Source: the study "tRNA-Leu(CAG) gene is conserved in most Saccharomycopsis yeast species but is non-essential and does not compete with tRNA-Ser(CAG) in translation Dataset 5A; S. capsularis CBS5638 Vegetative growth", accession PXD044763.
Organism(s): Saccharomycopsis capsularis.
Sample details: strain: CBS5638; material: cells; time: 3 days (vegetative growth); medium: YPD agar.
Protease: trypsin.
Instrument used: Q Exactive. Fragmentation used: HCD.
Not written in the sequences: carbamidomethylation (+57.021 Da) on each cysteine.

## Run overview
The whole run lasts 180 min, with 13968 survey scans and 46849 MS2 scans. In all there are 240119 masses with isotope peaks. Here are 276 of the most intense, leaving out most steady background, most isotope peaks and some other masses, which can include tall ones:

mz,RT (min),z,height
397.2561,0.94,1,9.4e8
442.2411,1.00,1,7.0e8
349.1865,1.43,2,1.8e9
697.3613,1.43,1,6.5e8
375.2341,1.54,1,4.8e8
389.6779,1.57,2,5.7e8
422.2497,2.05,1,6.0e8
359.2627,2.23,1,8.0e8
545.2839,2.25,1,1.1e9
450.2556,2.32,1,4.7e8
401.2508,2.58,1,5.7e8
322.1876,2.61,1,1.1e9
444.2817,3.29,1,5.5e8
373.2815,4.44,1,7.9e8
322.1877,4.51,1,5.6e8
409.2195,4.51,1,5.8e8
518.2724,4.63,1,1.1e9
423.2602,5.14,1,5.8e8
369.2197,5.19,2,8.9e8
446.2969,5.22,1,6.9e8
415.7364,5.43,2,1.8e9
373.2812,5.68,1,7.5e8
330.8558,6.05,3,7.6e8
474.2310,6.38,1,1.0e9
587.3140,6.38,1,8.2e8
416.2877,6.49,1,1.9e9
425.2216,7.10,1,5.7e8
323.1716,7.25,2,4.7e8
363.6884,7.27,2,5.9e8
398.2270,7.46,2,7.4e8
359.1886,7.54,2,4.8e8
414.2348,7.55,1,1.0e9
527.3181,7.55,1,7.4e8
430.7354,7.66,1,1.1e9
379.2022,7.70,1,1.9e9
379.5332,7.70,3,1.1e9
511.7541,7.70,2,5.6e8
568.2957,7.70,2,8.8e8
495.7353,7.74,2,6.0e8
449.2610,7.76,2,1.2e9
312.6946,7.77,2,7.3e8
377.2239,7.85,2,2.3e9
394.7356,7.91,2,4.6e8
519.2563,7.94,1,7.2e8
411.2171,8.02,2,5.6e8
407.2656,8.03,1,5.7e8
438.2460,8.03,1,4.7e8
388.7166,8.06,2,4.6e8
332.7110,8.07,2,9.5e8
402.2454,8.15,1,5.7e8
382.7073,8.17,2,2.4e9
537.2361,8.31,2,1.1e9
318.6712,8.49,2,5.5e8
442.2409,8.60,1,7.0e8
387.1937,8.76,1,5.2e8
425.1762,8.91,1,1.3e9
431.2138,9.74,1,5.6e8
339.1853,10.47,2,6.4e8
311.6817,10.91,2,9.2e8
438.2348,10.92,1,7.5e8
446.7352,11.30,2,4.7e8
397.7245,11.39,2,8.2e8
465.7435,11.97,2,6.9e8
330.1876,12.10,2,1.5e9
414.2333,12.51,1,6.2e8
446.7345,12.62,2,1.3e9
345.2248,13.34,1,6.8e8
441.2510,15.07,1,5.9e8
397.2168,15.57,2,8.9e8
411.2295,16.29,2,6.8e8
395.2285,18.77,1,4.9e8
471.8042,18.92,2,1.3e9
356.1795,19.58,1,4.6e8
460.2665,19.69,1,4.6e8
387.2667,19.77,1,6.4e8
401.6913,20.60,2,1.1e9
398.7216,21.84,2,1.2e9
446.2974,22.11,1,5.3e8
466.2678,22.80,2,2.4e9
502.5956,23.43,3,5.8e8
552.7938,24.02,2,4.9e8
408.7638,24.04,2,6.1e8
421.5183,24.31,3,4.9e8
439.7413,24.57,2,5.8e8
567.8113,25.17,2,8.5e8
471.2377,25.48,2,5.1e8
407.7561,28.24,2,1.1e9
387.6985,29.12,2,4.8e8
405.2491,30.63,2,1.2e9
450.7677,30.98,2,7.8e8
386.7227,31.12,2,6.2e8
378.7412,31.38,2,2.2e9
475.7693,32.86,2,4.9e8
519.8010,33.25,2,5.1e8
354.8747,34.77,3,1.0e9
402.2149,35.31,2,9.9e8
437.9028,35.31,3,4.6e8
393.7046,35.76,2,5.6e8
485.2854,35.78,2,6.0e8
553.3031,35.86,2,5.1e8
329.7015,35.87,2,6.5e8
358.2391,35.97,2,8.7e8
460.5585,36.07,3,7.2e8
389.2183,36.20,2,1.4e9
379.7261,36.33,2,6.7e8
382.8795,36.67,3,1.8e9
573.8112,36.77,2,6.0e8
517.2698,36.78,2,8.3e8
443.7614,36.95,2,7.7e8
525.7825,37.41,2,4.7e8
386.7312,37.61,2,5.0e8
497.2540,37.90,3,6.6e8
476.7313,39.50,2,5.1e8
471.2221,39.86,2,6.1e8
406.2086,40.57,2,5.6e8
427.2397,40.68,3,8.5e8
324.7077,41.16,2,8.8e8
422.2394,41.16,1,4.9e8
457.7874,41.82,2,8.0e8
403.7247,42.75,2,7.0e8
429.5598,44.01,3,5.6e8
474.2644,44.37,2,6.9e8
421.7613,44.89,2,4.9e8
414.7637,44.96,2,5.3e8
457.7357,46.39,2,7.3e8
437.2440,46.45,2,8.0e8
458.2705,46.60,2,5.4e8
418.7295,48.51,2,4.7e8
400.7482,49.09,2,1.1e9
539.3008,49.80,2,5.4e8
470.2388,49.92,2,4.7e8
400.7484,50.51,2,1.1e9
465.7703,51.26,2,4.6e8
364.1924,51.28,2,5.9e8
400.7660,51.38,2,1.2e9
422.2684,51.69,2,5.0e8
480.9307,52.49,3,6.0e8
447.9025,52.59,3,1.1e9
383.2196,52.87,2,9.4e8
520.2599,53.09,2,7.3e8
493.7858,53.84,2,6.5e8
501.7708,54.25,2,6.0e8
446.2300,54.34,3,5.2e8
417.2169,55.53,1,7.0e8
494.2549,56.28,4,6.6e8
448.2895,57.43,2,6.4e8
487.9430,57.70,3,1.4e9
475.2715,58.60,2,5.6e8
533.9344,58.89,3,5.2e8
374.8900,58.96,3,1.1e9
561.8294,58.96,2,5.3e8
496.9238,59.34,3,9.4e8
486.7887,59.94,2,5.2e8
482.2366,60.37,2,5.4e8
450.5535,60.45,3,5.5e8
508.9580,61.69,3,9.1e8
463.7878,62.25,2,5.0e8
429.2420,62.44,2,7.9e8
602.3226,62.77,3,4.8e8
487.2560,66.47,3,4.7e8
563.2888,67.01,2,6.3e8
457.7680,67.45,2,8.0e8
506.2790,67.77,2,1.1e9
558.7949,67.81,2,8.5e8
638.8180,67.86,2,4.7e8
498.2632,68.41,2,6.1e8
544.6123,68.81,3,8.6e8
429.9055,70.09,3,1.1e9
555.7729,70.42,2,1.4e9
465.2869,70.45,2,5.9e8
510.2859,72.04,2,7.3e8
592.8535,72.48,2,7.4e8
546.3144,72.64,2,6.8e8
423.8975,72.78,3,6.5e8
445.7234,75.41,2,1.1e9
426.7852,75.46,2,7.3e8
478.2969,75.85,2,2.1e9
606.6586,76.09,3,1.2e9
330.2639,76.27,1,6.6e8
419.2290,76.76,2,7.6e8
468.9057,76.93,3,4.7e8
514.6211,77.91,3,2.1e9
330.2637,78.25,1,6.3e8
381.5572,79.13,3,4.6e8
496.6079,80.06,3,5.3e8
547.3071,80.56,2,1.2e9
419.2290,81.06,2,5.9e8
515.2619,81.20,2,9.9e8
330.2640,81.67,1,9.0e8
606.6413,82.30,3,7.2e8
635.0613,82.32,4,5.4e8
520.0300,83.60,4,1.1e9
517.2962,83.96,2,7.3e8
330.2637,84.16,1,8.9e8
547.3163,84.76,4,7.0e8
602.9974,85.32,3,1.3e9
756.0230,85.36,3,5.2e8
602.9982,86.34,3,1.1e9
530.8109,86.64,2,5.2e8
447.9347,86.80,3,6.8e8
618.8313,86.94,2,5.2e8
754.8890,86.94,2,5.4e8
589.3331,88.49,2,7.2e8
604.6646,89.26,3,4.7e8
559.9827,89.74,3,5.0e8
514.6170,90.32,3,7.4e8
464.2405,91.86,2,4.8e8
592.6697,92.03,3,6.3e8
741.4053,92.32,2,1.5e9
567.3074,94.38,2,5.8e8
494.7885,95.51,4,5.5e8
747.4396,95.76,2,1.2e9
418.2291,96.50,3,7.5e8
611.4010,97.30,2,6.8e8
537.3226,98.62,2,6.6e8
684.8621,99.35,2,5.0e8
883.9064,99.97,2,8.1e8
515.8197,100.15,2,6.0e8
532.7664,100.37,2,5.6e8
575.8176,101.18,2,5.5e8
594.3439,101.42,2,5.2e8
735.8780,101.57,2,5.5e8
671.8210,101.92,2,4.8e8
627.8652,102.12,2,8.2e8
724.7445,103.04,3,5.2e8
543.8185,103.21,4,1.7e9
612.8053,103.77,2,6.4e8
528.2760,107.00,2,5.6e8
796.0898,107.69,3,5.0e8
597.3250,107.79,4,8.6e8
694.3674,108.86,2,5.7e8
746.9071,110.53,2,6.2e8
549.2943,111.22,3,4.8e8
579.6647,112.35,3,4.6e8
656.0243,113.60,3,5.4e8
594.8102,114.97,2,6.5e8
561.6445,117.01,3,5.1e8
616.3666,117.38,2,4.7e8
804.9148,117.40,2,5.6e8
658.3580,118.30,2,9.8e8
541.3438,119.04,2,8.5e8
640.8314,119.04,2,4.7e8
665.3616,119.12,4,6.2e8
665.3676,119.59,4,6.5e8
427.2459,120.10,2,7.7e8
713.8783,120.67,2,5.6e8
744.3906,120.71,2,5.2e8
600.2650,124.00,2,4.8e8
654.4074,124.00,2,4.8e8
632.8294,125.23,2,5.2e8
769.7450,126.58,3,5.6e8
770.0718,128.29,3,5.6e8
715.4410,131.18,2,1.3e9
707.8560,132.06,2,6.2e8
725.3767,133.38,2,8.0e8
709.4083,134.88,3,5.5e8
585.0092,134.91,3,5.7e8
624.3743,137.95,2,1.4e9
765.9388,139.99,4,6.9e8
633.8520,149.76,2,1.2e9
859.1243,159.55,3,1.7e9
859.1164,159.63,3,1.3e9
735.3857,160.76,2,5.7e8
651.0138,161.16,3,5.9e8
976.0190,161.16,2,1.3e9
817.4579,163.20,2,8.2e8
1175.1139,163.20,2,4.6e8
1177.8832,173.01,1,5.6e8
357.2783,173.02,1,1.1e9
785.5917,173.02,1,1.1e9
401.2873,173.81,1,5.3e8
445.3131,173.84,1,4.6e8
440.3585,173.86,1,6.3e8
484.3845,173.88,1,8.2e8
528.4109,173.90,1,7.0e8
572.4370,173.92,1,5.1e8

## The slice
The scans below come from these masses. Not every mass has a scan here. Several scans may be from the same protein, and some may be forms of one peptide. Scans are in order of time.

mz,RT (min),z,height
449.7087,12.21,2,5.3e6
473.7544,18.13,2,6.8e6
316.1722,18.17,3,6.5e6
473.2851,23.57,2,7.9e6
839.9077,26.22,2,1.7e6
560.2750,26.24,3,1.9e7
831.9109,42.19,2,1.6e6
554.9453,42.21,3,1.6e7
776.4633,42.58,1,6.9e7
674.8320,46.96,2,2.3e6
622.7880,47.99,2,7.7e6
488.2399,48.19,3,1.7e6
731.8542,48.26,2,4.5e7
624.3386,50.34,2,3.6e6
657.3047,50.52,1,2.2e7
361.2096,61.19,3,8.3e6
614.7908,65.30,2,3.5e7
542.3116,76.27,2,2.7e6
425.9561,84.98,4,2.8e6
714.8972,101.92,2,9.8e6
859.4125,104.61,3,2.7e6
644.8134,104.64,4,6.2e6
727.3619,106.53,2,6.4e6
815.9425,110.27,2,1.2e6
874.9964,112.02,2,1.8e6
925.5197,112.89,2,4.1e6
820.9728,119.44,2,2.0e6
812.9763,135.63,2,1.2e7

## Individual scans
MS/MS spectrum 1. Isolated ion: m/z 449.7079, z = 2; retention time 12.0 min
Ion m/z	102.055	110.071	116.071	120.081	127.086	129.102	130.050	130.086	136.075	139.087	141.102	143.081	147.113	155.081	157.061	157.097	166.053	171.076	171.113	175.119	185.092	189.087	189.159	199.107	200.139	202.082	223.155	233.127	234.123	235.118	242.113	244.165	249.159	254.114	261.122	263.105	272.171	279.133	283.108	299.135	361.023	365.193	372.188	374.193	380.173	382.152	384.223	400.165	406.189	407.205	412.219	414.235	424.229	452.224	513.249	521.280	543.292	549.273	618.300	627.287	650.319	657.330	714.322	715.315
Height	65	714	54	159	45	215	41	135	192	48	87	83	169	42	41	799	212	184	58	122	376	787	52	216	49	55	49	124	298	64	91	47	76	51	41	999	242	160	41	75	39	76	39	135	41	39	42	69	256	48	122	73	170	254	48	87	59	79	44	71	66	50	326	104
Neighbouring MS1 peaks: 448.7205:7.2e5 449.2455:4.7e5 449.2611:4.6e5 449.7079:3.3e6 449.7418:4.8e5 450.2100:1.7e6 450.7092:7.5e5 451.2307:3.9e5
Peak labels:
y1 +M[Oxidation] 166.053
y2 +P 263.105
y3 +H 400.165
y4 +L 513.249
y5 +N 627.287
y6 +S 714.322
y7(2+) +P 406.189
b2 +SP 185.092
y1-64 102.055
y2-64 199.107
y3-18 382.152
y6-64 650.319
y7-64(2+) 374.193
b3-18 254.114
b6-18 618.300
a2 157.097
SN internal 202.082
HP internal 235.118
PSN internal 299.135
NLH internal 365.193
PSNL internal 412.219
SNLH internal 452.224
PSNLH internal 549.273
imm(H) 110.071
Putative peptide: SPSNLHPM[Oxidation] (high, 99%)

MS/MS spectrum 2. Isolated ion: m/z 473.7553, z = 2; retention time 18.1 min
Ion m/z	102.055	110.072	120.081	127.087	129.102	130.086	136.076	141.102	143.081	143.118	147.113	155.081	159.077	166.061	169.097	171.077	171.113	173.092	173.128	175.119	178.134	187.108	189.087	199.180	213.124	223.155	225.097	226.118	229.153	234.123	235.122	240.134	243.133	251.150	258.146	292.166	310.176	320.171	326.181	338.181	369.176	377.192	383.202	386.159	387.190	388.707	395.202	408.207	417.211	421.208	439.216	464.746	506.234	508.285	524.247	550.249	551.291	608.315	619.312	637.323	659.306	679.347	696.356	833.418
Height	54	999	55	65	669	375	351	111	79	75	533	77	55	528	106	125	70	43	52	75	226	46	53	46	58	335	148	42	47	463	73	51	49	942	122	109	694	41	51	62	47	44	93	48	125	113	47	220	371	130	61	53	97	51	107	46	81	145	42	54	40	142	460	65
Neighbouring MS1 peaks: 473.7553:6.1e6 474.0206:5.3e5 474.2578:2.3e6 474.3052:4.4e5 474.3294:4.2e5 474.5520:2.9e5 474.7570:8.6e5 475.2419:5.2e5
Peak labels:
y1 +K 147.113
y2 +Y 310.176
y3 +E 439.216
y6 +SGI 696.356
y7 +H 833.418
y7(2+) 417.211
b2 +LH 251.150
b3 +S 338.181
b4 +G 395.202
b5 +I 508.285
b6 +E 637.323
y1-18 129.102
y1-17 130.086
y2-18 292.166
y3-18 421.208
y7-18(2+) 408.207
b3-18 320.171
b4-18 377.192
b6-18 619.312
a2 223.155
prec-18(2+) 464.746
GI-28 internal 143.118
GI internal 171.113
HS internal 225.097
SGI-18 internal 240.134
IE internal 243.133
SGI internal 258.146
SGIE internal 387.190
imm(E) 102.055
imm(H) 110.072
imm(Y) 136.076
Putative peptide: LHSGIEYK (high, 99%)

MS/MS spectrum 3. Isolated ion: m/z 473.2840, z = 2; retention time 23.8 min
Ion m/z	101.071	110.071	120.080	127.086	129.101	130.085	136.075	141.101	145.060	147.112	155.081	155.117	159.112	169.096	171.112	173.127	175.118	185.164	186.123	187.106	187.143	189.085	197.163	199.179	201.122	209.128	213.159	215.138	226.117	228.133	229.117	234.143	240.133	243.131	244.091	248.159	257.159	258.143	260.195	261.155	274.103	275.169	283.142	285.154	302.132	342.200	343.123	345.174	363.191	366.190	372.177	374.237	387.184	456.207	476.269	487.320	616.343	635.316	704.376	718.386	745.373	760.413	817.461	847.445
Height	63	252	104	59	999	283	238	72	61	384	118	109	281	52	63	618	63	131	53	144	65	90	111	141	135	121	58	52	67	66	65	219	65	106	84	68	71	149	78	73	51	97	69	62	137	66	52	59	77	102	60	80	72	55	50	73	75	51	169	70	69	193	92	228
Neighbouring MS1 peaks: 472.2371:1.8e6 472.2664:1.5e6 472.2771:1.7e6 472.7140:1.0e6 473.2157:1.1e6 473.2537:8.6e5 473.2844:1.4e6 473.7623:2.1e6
Peak labels:
y1 +K 147.112
y2 +S 234.143
y4 +LE 476.269
y6 +EV 704.376
y7 +I 817.461
y1-18 129.101
y1-17 130.085
y3-18 345.174
Putative peptide: KIEVLESK (fairly high, 95%)

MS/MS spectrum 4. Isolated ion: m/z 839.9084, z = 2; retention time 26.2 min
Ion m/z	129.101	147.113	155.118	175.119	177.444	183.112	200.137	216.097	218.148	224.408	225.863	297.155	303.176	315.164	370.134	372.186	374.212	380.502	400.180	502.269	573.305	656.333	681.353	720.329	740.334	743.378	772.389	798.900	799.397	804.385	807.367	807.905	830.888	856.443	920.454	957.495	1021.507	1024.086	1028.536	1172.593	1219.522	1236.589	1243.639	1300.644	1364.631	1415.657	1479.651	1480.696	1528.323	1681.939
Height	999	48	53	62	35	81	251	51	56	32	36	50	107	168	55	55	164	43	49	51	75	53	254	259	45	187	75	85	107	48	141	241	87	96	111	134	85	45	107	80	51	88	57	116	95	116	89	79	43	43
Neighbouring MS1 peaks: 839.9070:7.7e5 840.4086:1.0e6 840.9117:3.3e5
Peak labels:
y1 +R 175.119
y3 +GA 303.176
y4 +A 374.212
y5 +Q 502.269
y6 +A 573.305
y8 +SM[Oxidation] 807.367
y9 +L 920.454
y10 +T 1021.507
y13 +GSA 1236.589
y15 +GA 1364.631
y16(2+) +N[Deamidated] 740.334
y17(2+) +K 804.385
b2 +AK 200.137
b3 +N[Deamidated] 315.164
b4 +G 372.186
y8-64 743.378
y11-64 1028.536
y13-64 1172.593
y15-64 1300.644
y17-64(2+) 772.389
b2-17 183.112
b3-18 297.155
b16-18 1415.657
prec-64(2+) 807.905
prec-18(2+) 830.888
AGS internal 216.097
Putative peptide: AKN[Deamidated]GAGSATLSM[Oxidation]AQAGAR (high, 99%)

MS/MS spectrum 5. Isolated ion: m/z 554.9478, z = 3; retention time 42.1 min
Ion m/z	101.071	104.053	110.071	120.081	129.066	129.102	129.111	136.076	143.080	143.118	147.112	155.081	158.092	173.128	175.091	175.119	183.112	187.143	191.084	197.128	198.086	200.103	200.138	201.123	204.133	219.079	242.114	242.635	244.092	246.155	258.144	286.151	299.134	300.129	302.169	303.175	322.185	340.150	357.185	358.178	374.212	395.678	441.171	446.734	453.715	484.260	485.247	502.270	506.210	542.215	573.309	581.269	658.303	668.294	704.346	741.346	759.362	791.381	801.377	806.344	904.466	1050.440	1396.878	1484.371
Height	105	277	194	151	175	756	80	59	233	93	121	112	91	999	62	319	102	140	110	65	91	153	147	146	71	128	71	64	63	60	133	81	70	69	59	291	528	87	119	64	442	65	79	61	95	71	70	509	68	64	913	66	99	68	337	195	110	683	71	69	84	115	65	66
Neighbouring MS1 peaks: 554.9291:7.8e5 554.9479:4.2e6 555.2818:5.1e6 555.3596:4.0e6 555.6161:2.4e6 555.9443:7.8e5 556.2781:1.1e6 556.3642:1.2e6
Relative to scan 4, this peptide measures about 15.98 Da lighter. The peaks in common include that scan's b2, y1, y3, y4, y5 and y6. Shifted by that mass: that scan's y8 to 791.381, y9 to 904.466.
Peak labels:
y1 +R 175.119
y2 +A 246.155
y3 +G 303.175
y4 +A 374.212
y5 +Q 502.270
y6 +A 573.309
y7 +M 704.346
y8 +S 791.381
y9 +L 904.466
b2 +AK 200.138
b8 658.303
b9 +T 759.362
y1-17 158.092
y3-17 286.151
y4-17 357.185
y5-17 485.247
b2-17 183.112
b6-17(2+) 242.114
b9-18 741.346
GA internal 129.066
LS-28 internal 173.128
SM-28 internal 191.084
AQ internal 200.103
LS internal 201.123
SM internal 219.079
N[Deamidated]GA internal 244.092
TLS internal 302.169
imm(Q) 101.071
imm(M) 104.053
Putative peptide: AKN[Deamidated]GAGSATLSMAQAGAR (medium, 80%) or something else (very low, 20%)

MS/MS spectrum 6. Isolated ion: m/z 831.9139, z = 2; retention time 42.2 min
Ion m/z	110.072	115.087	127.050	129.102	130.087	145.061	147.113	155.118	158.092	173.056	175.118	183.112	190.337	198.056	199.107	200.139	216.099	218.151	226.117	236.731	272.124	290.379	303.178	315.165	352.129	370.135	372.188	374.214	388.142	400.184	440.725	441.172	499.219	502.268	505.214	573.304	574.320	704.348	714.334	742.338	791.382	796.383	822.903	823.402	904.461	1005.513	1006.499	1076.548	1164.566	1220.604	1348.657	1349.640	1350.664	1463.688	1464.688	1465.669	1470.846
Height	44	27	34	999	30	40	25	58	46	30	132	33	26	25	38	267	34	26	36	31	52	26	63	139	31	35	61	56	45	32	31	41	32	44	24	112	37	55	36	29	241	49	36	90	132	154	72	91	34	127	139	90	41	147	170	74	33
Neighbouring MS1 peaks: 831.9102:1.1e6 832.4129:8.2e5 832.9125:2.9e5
Compared with scan 4, this peptide measures about 15.99 Da lighter. Recurring here: scan 4's b2, b3, b4, y1, y3, y4, y5 and y6. Moved by the same mass: that scan's y8 to 791.382, y9 to 904.461, y10 to 1005.513, y13 to 1220.604, y15 to 1348.657.
Peak labels:
y1 +R 175.118
y3 +GA 303.178
y4 +A 374.214
y5 +Q 502.268
y6 +A 573.304
y7 +M 704.348
y8 +S 791.382
y9 +L 904.461
y10 +T 1005.513
y11 +A 1076.548
y13 +GS 1220.604
y15 +GA 1348.657
y16 +N[Deamidated] 1463.688
y17(2+) +K 796.383
b2 +AK 200.139
b3 +N[Deamidated] 315.165
b4 +G 372.188
y1-17 158.092
b2-17 183.112
b9-17 742.338
prec-18(2+) 822.903
prec-17(2+) 823.402
GS-18 internal 127.050
GS internal 145.061
N[Deamidated]G internal 173.056
AGS internal 216.099
y16+i 1464.688
Putative peptide: AKN[Deamidated]GAGSATLSMAQAGAR (high, 99%)

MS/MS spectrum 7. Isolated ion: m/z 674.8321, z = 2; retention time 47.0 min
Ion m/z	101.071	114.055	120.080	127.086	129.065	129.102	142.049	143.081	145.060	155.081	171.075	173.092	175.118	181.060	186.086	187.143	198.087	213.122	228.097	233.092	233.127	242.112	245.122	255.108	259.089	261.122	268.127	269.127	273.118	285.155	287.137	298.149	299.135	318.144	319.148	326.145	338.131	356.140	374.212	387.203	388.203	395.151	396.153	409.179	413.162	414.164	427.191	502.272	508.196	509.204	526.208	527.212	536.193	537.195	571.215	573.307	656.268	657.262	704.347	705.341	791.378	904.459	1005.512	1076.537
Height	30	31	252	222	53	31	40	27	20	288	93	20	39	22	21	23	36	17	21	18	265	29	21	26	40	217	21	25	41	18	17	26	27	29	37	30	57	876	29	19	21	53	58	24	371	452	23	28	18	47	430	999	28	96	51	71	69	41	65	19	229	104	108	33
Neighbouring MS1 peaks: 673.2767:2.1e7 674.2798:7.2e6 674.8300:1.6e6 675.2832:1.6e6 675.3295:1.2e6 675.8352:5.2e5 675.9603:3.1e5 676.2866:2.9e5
Against scan 6, the neutral mass is about 314.16 Da lighter. Recurring here: that scan's y4, y5, y6, y7, y8, y9, y10 and y11.
Peak labels:
y1 +R 175.118
y4 +AGA 374.212
y5 +Q 502.272
y6 +A 573.307
y7 +M 704.347
y8 +S 791.378
y9 +L 904.459
y10 +T 1005.512
y11 +A 1076.537
b2 +GA 129.065
b3 +G 186.086
b4 +S 273.118
b4-18 255.108
b5-18 326.145
b6-18 427.191
a2 101.071
a4 245.122
Putative peptide: GAGSATLSMAQAGAR (fairly high, 90%)

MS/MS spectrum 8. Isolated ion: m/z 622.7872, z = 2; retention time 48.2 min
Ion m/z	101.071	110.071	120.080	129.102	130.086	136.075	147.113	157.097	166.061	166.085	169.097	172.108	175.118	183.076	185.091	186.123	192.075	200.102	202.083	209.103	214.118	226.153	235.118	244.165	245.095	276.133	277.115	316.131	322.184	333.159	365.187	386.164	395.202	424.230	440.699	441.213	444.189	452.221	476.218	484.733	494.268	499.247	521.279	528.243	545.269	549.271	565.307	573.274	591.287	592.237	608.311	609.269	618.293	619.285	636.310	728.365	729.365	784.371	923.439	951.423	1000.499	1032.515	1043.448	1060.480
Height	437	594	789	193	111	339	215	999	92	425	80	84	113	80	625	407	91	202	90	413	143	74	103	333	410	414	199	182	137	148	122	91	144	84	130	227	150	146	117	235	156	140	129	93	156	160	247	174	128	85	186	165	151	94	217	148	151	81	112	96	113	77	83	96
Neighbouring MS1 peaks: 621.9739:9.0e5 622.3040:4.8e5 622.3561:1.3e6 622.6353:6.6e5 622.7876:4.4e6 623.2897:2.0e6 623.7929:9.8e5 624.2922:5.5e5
Against scan 1, the neutral mass is about 346.16 Da heavier. Recurring here: scan 1's b2. Shifted by that mass: that scan's y2 to 609.269 (y5 here), y6 to 1060.480 (y9 here).
Peak labels:
y1 +F 166.085
y5 609.269
y9 1060.480
b2 +SP 185.091
b4 +SN 386.164
b5 +L 499.247
b6 +H 636.310
b8(2+) +PM[Oxidation] 440.699
b9 +A 951.423
b9(2+) 476.218
y2-18 276.133
y2-17 277.115
y5-64 545.269
y5-17 592.237
y9-17 1043.448
b6-18 618.293
b6-17 619.285
a2 157.097
a6 608.311
a9 923.439
PM[Oxidation]A internal 316.131
PM[Oxidation]AQ internal 444.189
SNLH internal 452.221
PSNLH internal 549.271
imm(Q) 101.071
imm(H) 110.071
imm(F) 120.080
Putative peptide: SPSNLHPM[Oxidation]AQF (high, 99%)

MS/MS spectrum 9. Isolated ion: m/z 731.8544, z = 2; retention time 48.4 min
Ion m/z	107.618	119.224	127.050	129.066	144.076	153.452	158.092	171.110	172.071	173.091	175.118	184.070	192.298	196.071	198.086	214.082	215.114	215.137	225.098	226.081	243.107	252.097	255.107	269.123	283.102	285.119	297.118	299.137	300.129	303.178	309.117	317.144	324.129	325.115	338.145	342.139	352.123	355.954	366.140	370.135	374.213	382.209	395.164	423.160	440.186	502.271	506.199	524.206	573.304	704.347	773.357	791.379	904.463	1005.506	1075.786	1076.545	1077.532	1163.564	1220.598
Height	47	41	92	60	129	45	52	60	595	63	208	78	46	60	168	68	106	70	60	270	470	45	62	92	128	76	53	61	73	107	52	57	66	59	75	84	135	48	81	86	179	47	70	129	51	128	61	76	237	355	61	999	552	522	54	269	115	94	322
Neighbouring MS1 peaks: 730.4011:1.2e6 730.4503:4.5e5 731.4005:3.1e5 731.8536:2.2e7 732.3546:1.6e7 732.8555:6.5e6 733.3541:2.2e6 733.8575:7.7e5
Compared with scan 7, this peptide measures about 114.04 Da heavier. Shared peaks include that scan's y4, y5, y6, y7, y8, y9, y10 and y11. Moved by the same mass: scan 7's b2 to 243.107 (b3 here), b3 to 300.129 (b4 here).
Peak labels:
y1 +R 175.118
y3 +GA 303.178
y4 +A 374.213
y5 +Q 502.271
y6 +A 573.304
y7 +M 704.347
y8 +S 791.379
y9 +L 904.463
y10 +T 1005.506
y11 +A 1076.545
y13 +GS 1220.598
b2 +NG 172.071
b3 +A 243.107
b4 +G 300.129
y1-17 158.092
b3-18 225.098
b3-17 226.081
b4-17 283.102
b5-17 370.135
b6-18 440.186
a2 144.076
a3 215.114
GA internal 129.066
AT internal 173.091
TL internal 215.137
GSAT internal 317.144
Putative peptide: NGAGSATLSMAQAGAR (high, 99%)

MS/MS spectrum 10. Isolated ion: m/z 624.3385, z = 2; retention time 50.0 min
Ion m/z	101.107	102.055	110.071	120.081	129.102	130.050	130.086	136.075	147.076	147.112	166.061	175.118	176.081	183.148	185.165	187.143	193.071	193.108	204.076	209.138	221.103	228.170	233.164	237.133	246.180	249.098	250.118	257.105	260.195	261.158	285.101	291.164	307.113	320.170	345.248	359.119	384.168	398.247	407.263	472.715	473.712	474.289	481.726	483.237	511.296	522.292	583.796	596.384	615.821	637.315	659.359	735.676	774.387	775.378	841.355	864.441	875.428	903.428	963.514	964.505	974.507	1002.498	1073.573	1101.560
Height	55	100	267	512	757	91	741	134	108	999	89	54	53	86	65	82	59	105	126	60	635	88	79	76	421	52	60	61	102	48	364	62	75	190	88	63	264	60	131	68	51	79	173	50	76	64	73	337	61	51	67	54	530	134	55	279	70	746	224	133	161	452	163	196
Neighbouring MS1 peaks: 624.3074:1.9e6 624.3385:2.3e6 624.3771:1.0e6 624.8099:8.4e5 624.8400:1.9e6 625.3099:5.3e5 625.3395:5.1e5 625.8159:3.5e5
Peak labels:
y1 +K 147.112
y2 +V 246.180
y3 +V 345.248
y4 +E 474.289
b3 +RIQ 398.247
b6 +FGG 659.359
b7 +D 774.387
b8 +E 903.428
b9 +V 1002.498
b10 +V 1101.560
y1-18 129.102
y1-17 130.086
y2-18 228.170
a8 875.428
a9 974.507
a10 1073.573
prec-17(2+) 615.821
GGDE internal 359.119
imm(K) 101.107
imm(E) 102.055
imm(F) 120.081
Putative peptide: RIQFGGDEVVK (high, 99%)

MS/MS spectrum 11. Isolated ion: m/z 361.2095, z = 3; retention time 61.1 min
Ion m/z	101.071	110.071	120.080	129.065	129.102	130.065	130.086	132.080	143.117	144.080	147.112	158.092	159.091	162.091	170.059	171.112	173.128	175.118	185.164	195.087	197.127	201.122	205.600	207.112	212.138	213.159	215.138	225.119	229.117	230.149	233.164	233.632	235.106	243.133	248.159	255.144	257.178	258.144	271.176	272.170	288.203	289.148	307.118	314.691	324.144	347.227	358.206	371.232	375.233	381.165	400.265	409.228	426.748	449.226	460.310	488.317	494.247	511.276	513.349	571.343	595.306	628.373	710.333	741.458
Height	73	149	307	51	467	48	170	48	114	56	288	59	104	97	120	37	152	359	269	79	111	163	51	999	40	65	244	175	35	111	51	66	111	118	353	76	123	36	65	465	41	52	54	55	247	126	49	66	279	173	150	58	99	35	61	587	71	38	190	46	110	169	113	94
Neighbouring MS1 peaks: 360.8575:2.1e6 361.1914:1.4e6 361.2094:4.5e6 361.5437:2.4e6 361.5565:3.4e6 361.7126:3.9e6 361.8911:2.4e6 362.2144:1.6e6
Peak labels:
y1 +K 147.112
y2 +T 248.159
y3 +V 347.227
y4 +L 460.310
b2 +WH 324.144
b3 +G 381.165
b4 +L 494.247
y1-18 129.102
y1-17 130.086
y2-18 230.149
y5-17 571.343
imm(Q) 101.071
imm(H) 110.071
imm(W) 159.091
Putative peptide: WHGLQLVTK (high, 99%)

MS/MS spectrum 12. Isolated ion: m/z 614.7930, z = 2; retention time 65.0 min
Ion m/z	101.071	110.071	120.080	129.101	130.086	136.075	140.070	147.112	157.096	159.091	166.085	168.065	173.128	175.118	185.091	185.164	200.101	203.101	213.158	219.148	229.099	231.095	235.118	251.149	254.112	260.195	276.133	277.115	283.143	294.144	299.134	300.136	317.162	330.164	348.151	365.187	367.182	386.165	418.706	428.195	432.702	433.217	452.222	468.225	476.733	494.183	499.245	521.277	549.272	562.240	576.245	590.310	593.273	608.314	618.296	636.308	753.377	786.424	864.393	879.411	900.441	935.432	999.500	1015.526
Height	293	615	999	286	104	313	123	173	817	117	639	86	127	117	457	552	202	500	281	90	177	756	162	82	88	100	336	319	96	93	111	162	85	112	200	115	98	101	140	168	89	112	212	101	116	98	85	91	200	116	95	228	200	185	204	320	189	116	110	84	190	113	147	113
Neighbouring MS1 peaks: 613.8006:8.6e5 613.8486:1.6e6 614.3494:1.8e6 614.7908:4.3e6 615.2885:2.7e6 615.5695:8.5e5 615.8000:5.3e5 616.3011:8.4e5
Compared with scan 8, the neutral mass is about 15.99 Da lighter. Shared peaks include scan 8's b2, b4, b5, b6 and y1. Shifted by that mass, divided by the ion's charge: scan 8's b8(2+) to 432.702, b9 to 935.432, b9(2+) to 468.225, y5 to 593.273.
Peak labels:
y1 +F 166.085
y2 +Q 294.144
y5 +PMA 593.273
b2 +SP 185.091
b4 +SN 386.165
b5 +L 499.245
b6 +H 636.308
b7(2+) +P 367.182
b8 +M 864.393
b8(2+) 432.702
b9 +A 935.432
b9(2+) 468.225
y2-18 276.133
y2-17 277.115
y3-17 348.151
y5-17 576.245
b3-18 254.112
b6-18 618.296
a2 157.096
a6 608.314
AQ internal 200.101
PM internal 229.099
HP internal 235.118
LH internal 251.149
PSN internal 299.134
PMA internal 300.136
PMAQ internal 428.195
SNLH internal 452.222
PSNLH internal 549.272
imm(Q) 101.071
imm(H) 110.071
imm(F) 120.080
Putative peptide: SPSNLHPMAQF (high, 99%)

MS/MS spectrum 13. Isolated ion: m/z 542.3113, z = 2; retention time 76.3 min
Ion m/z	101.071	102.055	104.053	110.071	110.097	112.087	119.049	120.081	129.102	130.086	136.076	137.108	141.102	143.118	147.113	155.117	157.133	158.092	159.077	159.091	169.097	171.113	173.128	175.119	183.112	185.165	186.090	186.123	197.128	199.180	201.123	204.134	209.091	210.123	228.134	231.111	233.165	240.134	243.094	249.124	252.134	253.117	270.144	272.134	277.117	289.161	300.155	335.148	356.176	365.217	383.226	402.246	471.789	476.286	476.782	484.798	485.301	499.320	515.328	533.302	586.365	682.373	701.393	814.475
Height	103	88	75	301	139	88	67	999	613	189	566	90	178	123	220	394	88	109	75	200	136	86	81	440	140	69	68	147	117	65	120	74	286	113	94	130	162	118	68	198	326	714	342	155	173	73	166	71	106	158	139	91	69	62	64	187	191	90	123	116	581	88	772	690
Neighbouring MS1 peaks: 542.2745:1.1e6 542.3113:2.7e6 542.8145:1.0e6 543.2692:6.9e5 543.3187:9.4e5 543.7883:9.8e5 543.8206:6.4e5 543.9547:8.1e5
Peak labels:
y1 +R 175.119
y2 +N 289.161
y3 +I 402.246
y4 +L 515.328
y5 +A 586.365
y6 +D 701.393
y7 +L 814.475
y8(2+) +K 471.789
b2 +[Delta:H(2)C(2)]-DK 270.144
b3 +L 383.226
b6 +DAL 682.373
y1-17 158.092
y2-17 272.134
b2-18 252.134
b2-17 253.117
b3-18 365.217
prec-18(2+) 533.302
LDA internal 300.155
imm(R-17) 112.087
Putative peptide: [Delta:H(2)C(2)]-DKLDALINR (fairly high, 85%) or something else (very low, 15%)

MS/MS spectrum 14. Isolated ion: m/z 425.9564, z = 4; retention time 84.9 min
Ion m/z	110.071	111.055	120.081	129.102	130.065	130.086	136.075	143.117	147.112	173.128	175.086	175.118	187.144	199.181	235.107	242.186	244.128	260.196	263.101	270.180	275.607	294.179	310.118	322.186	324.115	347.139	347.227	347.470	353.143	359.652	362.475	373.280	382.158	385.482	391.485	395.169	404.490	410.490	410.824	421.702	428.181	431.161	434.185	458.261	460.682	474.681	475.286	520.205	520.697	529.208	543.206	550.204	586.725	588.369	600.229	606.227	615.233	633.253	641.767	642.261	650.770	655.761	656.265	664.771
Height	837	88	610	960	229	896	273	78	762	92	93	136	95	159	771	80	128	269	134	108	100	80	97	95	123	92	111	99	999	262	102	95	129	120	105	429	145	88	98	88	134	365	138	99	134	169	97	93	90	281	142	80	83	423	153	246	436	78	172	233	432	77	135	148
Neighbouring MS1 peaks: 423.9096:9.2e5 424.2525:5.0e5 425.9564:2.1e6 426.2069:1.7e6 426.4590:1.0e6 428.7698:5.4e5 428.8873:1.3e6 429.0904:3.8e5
Peak labels:
y1 +K 147.112
y2 +L 260.196
y3 +L 373.280
y3(2+) 187.144
b9(2+) 543.206
b10(2+) +S 586.725
b11(2+) +G 615.233
b12(2+) +V 664.771
y1-18 129.102
y1-17 130.086
y2-18 242.186
b11-18(2+) 606.227
b12-18(2+) 655.761
prec-17(4+) 421.702
SGV internal 244.128
GVL internal 270.180
imm(H) 110.071
Putative peptide: NPWPNVDSHSGVLLK with a calcium ion in place of two protons (+37.947 Da) (unlocalised) (low, 40%) or something else (low, 60%)

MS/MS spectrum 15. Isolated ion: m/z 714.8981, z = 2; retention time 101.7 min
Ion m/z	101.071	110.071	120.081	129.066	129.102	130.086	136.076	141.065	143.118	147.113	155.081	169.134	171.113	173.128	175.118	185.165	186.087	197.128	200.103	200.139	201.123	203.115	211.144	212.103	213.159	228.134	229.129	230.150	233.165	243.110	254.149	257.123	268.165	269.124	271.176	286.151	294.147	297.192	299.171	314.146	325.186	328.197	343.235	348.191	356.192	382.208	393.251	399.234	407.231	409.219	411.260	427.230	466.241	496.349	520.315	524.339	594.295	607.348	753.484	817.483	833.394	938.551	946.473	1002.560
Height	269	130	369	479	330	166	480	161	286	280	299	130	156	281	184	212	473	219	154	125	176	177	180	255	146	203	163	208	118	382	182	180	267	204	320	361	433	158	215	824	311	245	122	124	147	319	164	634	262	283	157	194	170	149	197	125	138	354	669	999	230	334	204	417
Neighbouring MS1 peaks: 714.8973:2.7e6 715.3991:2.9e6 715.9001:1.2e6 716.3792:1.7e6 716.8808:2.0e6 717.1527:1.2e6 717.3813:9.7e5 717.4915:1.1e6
Peak labels:
y1 +K 147.113
y2 +M[Oxidation] 294.147
y3 +L 407.231
y4 +L 520.315
y5 +S 607.348
y7 +PL 817.483
y9 +GQ 1002.560
b2 +GA 129.066
b3 +A 200.103
b4 +G 257.123
b5 +G 314.146
b6 +I 427.230
y1-18 129.102
y1-17 130.086
y2-64 230.150
y3-64 343.235
y7-64 753.484
b6-18 409.219
b7-18 466.241
b8-18 594.295
a2 101.071
a4 229.129
a5 286.151
a6 399.234
AGG internal 186.087
GGI internal 228.134
IGQ internal 299.171
GIGQ internal 356.192
PLSL internal 411.260
PLSLL internal 524.339
Putative peptide: GAAGGIGQPLSLLM[Oxidation]K (high, 99%)

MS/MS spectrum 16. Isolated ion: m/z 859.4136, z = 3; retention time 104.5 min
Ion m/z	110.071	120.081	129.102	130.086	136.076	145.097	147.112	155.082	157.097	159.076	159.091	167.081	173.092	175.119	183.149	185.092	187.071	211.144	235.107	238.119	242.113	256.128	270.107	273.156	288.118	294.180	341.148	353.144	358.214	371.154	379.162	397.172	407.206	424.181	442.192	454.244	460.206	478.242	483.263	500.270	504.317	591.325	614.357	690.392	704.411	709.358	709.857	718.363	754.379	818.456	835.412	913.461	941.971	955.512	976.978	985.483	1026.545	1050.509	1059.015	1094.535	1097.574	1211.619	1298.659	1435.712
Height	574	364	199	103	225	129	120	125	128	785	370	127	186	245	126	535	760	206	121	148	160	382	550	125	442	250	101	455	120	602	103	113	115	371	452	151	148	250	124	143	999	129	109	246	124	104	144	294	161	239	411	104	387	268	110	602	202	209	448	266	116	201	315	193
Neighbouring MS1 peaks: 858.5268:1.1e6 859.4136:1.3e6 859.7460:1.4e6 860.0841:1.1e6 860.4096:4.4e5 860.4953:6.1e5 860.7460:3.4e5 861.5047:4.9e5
Peak labels:
y1 +R 175.119
y3 +TM 407.206
y4 +A 478.242
y5 +L 591.325
y6 +L 704.411
y7 +N 818.456
y8 +H 955.512
y9 +A 1026.545
y10 +A 1097.574
y11 +N 1211.619
y12 +S 1298.659
y13 +H 1435.712
y13(2+) 718.363
y15(2+) +YA 835.412
y17(2+) +GV 913.461
y18(2+) +G 941.971
y19(2+) +S 985.483
y20(2+) +F 1059.015
y21(2+) +A 1094.535
b2 +DA 187.071
b3 +T 288.118
b5 +TA 460.206
y13-18(2+) 709.358
y13-17(2+) 709.857
y19-17(2+) 976.978
y20-17(2+) 1050.509
b3-18 270.107
b4-18 371.154
b5-18 442.192
a2 159.076
GV-28 internal 129.102
AT-28 internal 145.097
AT-18 internal 155.082
GV internal 157.097
AT internal 173.092
FS internal 235.107
imm(H) 110.071
imm(F) 120.081
imm(Y) 136.076
Putative peptide: DATTAFSGGVYAHSNAAHNLLATMR (high, 99%)

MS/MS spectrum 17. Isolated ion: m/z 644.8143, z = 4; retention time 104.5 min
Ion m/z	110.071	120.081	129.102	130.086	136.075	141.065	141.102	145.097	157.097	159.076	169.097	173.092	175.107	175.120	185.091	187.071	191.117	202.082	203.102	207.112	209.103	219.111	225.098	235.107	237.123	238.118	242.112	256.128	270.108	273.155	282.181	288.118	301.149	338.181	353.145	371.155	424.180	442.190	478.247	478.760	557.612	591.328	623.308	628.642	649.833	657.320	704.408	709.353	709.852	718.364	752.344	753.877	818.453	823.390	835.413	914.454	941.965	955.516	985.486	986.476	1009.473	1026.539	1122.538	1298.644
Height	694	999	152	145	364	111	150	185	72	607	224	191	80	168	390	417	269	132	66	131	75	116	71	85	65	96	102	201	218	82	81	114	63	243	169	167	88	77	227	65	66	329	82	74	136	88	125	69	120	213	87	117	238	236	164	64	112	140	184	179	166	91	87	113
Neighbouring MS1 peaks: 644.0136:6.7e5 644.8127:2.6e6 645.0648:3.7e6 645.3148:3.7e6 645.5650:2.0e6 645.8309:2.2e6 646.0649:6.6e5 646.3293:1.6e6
The same neutral mass as scan 16, at another charge and at about the same time. Shared peaks include scan 16's y7, y8, y9, y12, y13(2+), y15(2+), y18(2+) and y19(2+).
Peak labels:
y1 +R 175.120
y4 +ATM 478.247
y5 +L 591.328
y6 +L 704.408
y7 +N 818.453
y8 +H 955.516
y9 +A 1026.539
y12 +SNA 1298.644
y12(2+) 649.833
y13(2+) +H 718.364
y14(2+) +A 753.877
y15(2+) +Y 835.413
y18(2+) +GGV 941.965
y19(2+) +S 985.486
y19(3+) 657.320
b2 +DA 187.071
b3 +T 288.118
y13-18(2+) 709.353
y13-17(2+) 709.852
b3-18 270.108
b4-18 371.155
b5-18 442.190
a2 159.076
GV-28 internal 129.102
AT-28 internal 145.097
GV internal 157.097
AT internal 173.092
TT-28 internal 175.107
TT-18 internal 185.091
AF-28 internal 191.117
SN internal 202.082
TT internal 203.102
FS-28 internal 207.112
AH internal 209.103
AF internal 219.111
HS internal 225.098
FS internal 235.107
SGGV internal 301.149
imm(H) 110.071
imm(F) 120.081
imm(Y) 136.075
Putative peptide: DATTAFSGGVYAHSNAAHNLLATMR (high, 99%)

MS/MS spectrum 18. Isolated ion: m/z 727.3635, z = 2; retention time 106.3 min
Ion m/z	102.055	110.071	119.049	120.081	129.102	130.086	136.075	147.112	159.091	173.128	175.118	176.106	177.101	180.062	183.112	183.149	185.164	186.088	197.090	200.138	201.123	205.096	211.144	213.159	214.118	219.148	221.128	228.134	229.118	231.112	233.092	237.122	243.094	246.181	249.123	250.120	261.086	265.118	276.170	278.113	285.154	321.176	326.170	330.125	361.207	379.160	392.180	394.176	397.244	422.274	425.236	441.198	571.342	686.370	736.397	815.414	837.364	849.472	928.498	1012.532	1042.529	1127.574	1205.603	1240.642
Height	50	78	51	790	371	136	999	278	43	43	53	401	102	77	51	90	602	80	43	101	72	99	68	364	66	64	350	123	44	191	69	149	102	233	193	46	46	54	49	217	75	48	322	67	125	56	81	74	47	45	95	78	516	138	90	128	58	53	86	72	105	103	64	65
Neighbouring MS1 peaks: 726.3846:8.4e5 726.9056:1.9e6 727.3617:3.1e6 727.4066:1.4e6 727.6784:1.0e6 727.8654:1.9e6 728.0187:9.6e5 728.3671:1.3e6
Peak labels: -
Putative peptide: no confident match

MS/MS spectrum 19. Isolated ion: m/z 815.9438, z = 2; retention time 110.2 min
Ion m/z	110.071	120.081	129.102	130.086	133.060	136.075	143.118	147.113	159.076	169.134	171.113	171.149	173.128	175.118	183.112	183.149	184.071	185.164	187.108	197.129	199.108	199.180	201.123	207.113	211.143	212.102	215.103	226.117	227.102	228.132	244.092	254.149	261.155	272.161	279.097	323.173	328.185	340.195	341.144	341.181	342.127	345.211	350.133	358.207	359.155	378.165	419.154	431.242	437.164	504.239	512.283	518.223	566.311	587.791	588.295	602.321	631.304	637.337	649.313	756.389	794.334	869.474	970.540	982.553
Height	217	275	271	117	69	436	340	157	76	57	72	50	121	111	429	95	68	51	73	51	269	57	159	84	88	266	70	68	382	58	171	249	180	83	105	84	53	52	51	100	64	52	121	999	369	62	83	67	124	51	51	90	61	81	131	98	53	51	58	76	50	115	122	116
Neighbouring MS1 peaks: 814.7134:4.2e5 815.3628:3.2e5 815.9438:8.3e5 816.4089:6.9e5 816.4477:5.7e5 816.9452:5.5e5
Peak labels:
y1 +K 147.113
y2 +N 261.155
y3 +P 358.207
y7 756.389
y8 +L 869.474
y9 +I 982.553
b2 +IS 201.123
b3 +A 272.161
b6 +YDV 649.313
y1-18 129.102
y1-17 130.086
y3-18 340.195
y3-17 341.181
b2-18 183.112
b3-18 254.149
b6-18 631.304
a2 173.128
DVI internal 328.185
AYD internal 350.133
YDV internal 378.165
SAYD internal 437.164
imm(Y) 136.075
Putative peptide: ISAYDVILNNGIPNK (high, 99%)

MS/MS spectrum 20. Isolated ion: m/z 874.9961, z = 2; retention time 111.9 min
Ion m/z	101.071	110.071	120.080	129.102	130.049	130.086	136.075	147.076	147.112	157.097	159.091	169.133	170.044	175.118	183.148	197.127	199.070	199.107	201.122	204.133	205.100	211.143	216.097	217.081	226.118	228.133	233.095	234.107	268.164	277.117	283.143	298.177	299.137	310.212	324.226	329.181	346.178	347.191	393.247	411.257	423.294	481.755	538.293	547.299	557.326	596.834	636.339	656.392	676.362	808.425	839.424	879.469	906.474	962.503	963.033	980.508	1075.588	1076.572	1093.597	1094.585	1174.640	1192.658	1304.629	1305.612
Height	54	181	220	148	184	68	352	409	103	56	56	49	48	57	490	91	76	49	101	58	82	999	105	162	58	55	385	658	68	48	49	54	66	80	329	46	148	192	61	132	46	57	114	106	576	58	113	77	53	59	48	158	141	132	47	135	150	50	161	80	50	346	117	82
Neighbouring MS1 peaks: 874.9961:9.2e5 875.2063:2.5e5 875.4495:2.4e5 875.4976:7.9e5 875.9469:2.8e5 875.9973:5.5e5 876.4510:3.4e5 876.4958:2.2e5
Peak labels:
y1 +Q 147.076
y2 +S 234.107
y3 +I 347.191
y5 +PL 557.326
y6 +V 656.392
b7 636.339
b10 +SGV 879.469
b11 +T 980.508
b12 +I 1093.597
b12(2+) 547.299
b13 +V 1192.658
b13(2+) 596.834
y1-17 130.049
y2-18 216.097
y2-17 217.081
y3-18 329.181
b3-18 268.164
b11-18 962.503
b11-18(2+) 481.755
b12-18 1075.588
b12-18(2+) 538.293
b13-18 1174.640
VG-28 internal 129.102
VG internal 157.097
VP-28 internal 169.133
PL-28 internal 183.148
VP internal 197.127
VT internal 201.122
PL internal 211.143
IVP internal 310.212
PLI internal 324.226
TIVP internal 411.257
IVPL internal 423.294
imm(Q) 101.071
imm(H) 110.071
Putative peptide: VSVVGGHSGVTIVPLISQ (fairly high, 90%)

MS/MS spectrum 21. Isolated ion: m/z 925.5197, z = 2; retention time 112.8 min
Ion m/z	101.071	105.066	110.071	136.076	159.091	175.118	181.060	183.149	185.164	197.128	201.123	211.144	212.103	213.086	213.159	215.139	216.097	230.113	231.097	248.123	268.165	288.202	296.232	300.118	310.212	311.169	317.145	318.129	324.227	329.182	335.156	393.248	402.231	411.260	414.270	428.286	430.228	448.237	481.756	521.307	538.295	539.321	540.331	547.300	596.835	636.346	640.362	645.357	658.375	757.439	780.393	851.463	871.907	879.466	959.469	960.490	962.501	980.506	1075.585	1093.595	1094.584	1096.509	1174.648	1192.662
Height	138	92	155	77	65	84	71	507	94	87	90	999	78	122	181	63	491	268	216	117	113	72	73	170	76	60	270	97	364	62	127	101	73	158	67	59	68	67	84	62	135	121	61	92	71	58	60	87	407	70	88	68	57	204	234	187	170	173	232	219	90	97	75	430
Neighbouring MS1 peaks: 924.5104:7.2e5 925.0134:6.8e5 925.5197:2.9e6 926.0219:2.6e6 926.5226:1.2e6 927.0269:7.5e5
Against scan 20, the neutral mass is about 101.05 Da heavier. Recurring here: scan 20's b7, b10, b11, b12, b12(2+), b13 and b13(2+). Shifted by that mass: scan 20's y1 to 248.123 (y2 here), y2 to 335.156 (y3 here), y3 to 448.237 (y4 here), y5 to 658.375 (y6 here), y6 to 757.439 (y7 here).
Peak labels:
y2 +QT 248.123
y3 +S 335.156
y4 +I 448.237
y6 +PL 658.375
y7 +V 757.439
b7 636.346
b9 +SG 780.393
b10 +V 879.466
b11 +T 980.506
b12 +I 1093.595
b12(2+) 547.300
b13 +V 1192.662
b13(2+) 596.835
b14(2+) +P 645.357
y2-18 230.113
y2-17 231.097
y3-18 317.145
y3-17 318.129
y4-18 430.228
y6-18 640.362
b3-18 268.165
b11-18 962.501
b11-18(2+) 481.756
b12-18 1075.585
b12-18(2+) 538.295
b13-18 1174.648
PL-28 internal 183.149
IV-28 internal 185.164
VP internal 197.128
VT internal 201.123
PL internal 211.144
IV internal 213.159
TI internal 215.139
SQ internal 216.097
IVP internal 310.212
ISQ-18 internal 311.169
PLI internal 324.227
ISQ internal 329.182
TIVP internal 411.260
imm(Q) 101.071
imm(H) 110.071
Putative peptide: VSVVGGHSGVTIVPLISQT (high, 99%)

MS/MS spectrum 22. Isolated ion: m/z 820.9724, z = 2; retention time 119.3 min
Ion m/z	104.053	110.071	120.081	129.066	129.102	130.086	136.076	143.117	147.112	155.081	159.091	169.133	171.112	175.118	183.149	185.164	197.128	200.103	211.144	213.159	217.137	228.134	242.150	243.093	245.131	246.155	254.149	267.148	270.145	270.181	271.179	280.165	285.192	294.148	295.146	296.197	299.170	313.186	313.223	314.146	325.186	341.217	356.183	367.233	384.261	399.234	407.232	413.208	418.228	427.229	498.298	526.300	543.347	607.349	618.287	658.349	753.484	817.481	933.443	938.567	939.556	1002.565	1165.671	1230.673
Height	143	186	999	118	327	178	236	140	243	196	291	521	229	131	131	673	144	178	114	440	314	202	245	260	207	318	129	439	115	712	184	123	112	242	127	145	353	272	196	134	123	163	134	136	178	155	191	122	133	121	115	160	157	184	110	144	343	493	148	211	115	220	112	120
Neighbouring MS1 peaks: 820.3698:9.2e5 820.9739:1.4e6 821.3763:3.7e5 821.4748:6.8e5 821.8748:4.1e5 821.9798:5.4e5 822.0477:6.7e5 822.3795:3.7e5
Compared with scan 15, the neutral mass is about 212.15 Da heavier. Recurring here: scan 15's y1, y2, y3, y5, y7 and y9. Moved by the same mass: that scan's b2 to 341.217 (b4 here), b5 to 526.300 (b7 here).
Peak labels:
y1 +K 147.112
y2 +M[Oxidation] 294.148
y3 +L 407.232
y5 +SL 607.349
y7 +PL 817.481
y9 +GQ 1002.565
b2 +VL 213.159
b3 +G 270.181
b4 +A 341.217
b7 +AGG 526.300
y1-18 129.102
y1-17 130.086
y5-64 543.347
y7-64 753.484
y9-64 938.567
a2 185.164
a4 313.223
a7 498.298
GAA internal 200.103
GGI internal 228.134
LGA internal 242.150
IGQ internal 299.170
LGAA internal 313.186
imm(M) 104.053
Putative peptide: VLGAAGGIGQPLSLLM[Oxidation]K (high, 99%)

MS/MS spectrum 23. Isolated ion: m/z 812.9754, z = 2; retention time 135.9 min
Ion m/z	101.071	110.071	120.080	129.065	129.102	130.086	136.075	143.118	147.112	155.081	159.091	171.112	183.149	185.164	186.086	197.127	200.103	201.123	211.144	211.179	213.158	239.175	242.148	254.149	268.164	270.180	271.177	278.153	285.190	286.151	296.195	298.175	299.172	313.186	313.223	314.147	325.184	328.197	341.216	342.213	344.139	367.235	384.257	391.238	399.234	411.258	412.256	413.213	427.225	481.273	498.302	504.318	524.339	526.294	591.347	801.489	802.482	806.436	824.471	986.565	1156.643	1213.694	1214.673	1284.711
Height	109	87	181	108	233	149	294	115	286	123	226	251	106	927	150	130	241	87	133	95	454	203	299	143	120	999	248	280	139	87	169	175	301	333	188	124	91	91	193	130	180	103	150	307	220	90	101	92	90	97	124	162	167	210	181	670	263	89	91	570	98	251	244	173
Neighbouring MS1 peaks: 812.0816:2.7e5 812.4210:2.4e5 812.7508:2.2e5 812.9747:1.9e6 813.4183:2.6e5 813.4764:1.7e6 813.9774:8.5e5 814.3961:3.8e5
Against scan 22, this peptide measures about 15.99 Da lighter. The peaks in common include that scan's b2, b3, b4, b7 and y1. Moved by the same mass: scan 22's y2 to 278.153, y3 to 391.238, y5 to 591.347, y7 to 801.489, y9 to 986.565.
Peak labels:
y1 +K 147.112
y2 +M 278.153
y3 +L 391.238
y4 +L 504.318
y5 +S 591.347
y7 +PL 801.489
y9 +GQ 986.565
y12 +GGI 1213.694
y13 +A 1284.711
b2 +VL 213.158
b3 +G 270.180
b4 +A 341.216
b5 +A 412.256
b7 +GG 526.294
b10 +IGQ 824.471
y1-18 129.102
y1-17 130.086
a2 185.164
a4 313.223
a5 384.257
a7 498.302
GA internal 129.065
LG-28 internal 143.118
LG internal 171.112
PL-28 internal 183.149
GQ internal 186.086
GAA internal 200.103
LS internal 201.123
PL internal 211.144
LGA internal 242.148
PLS internal 298.175
IGQ internal 299.172
LGAA internal 313.186
PLSL internal 411.258
PLSLL internal 524.339
imm(Q) 101.071
Putative peptide: VLGAAGGIGQPLSLLMK (high, 99%)

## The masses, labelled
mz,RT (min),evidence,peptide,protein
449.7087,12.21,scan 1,SPSNLHPM[Oxidation],Citrate synthase (A0AAV5QSZ0)
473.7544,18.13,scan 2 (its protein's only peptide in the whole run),LHSGIEYK,U4/U6-U5 snRNP complex subunit (A0AAV5QF72) (rests on one peptide)
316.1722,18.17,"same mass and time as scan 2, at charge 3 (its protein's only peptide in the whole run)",LHSGIEYK,U4/U6-U5 snRNP complex subunit (A0AAV5QF72) (rests on one peptide)
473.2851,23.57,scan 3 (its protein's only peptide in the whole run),KIEVLESK,ATP-dependent RNA helicase (A0AAV5QM09) (rests on one peptide)
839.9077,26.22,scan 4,AKN[Deamidated]GAGSATLSM[Oxidation]AQAGAR,Malate dehydrogenase (A0AAV5QS28)
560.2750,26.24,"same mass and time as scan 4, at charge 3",AKN[Deamidated]GAGSATLSM[Oxidation]AQAGAR,Malate dehydrogenase (A0AAV5QS28)
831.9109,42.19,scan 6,AKN[Deamidated]GAGSATLSMAQAGAR,Malate dehydrogenase (A0AAV5QS28)
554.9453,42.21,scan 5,AKN[Deamidated]GAGSATLSMAQAGAR (uncertain),"Malate dehydrogenase (A0AAV5QS28), if the peptide is right"
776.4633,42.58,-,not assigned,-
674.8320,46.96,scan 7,GAGSATLSMAQAGAR,Malate dehydrogenase (A0AAV5QS28)
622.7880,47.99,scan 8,SPSNLHPM[Oxidation]AQF,Citrate synthase (A0AAV5QSZ0)
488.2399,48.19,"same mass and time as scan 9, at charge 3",NGAGSATLSMAQAGAR,Malate dehydrogenase (A0AAV5QS28)
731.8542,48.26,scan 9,NGAGSATLSMAQAGAR,Malate dehydrogenase (A0AAV5QS28)
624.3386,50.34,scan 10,RIQFGGDEVVK,Malate dehydrogenase (A0AAV5QS28)
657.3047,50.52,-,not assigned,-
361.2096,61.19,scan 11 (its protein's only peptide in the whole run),WHGLQLVTK,Bol3 protein (A0AAV5QNT2) (rests on one peptide)
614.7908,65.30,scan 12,SPSNLHPMAQF,Citrate synthase (A0AAV5QSZ0)
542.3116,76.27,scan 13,[Delta:H(2)C(2)]-DKLDALINR,Malate dehydrogenase (A0AAV5QS28)
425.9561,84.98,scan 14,"NPWPNVDSHSGVLLK and a calcium ion in place of two protons (+37.947 Da), position not fixed by the fragments (only a guess)","Citrate synthase (A0AAV5QSZ0), if the peptide is right"
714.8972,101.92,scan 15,GAAGGIGQPLSLLM[Oxidation]K,Malate dehydrogenase (A0AAV5QS28)
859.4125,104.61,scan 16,DATTAFSGGVYAHSNAAHNLLATMR,Acyl-CoA desaturase (A0AAV5QVT4)
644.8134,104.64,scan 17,DATTAFSGGVYAHSNAAHNLLATMR,Acyl-CoA desaturase (A0AAV5QVT4)
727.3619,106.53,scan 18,not assigned,-
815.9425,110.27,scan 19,ISAYDVILNNGIPNK,Phosphoribosylaminoimidazole-succinocarboxamide synthase (A0AAV5QLB7)
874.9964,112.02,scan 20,VSVVGGHSGVTIVPLISQ,Malate dehydrogenase (A0AAV5QS28)
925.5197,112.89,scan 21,VSVVGGHSGVTIVPLISQT,Malate dehydrogenase (A0AAV5QS28)
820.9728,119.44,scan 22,VLGAAGGIGQPLSLLM[Oxidation]K,Malate dehydrogenase (A0AAV5QS28)
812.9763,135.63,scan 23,VLGAAGGIGQPLSLLMK,Malate dehydrogenase (A0AAV5QS28)

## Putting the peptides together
- Scans 1, 8 and 12: 2 peptides of Citrate synthase (DASC09_048470, A0AAV5QSZ0, Saccharomycopsis crataegensis). These scans cover residues 162-172 of its 470 residues. Scan 14 may belong here too.
- Scans 4, 6, 7, 9, 10, 13, 15, 20, 21, 22 and 23: 9 peptides of Malate dehydrogenase (DASC09_047050, A0AAV5QS28, Saccharomycopsis crataegensis). These scans cover residues 22-38, 188-206 and 214-250 of its 335 residues. Scan 5 may belong here too.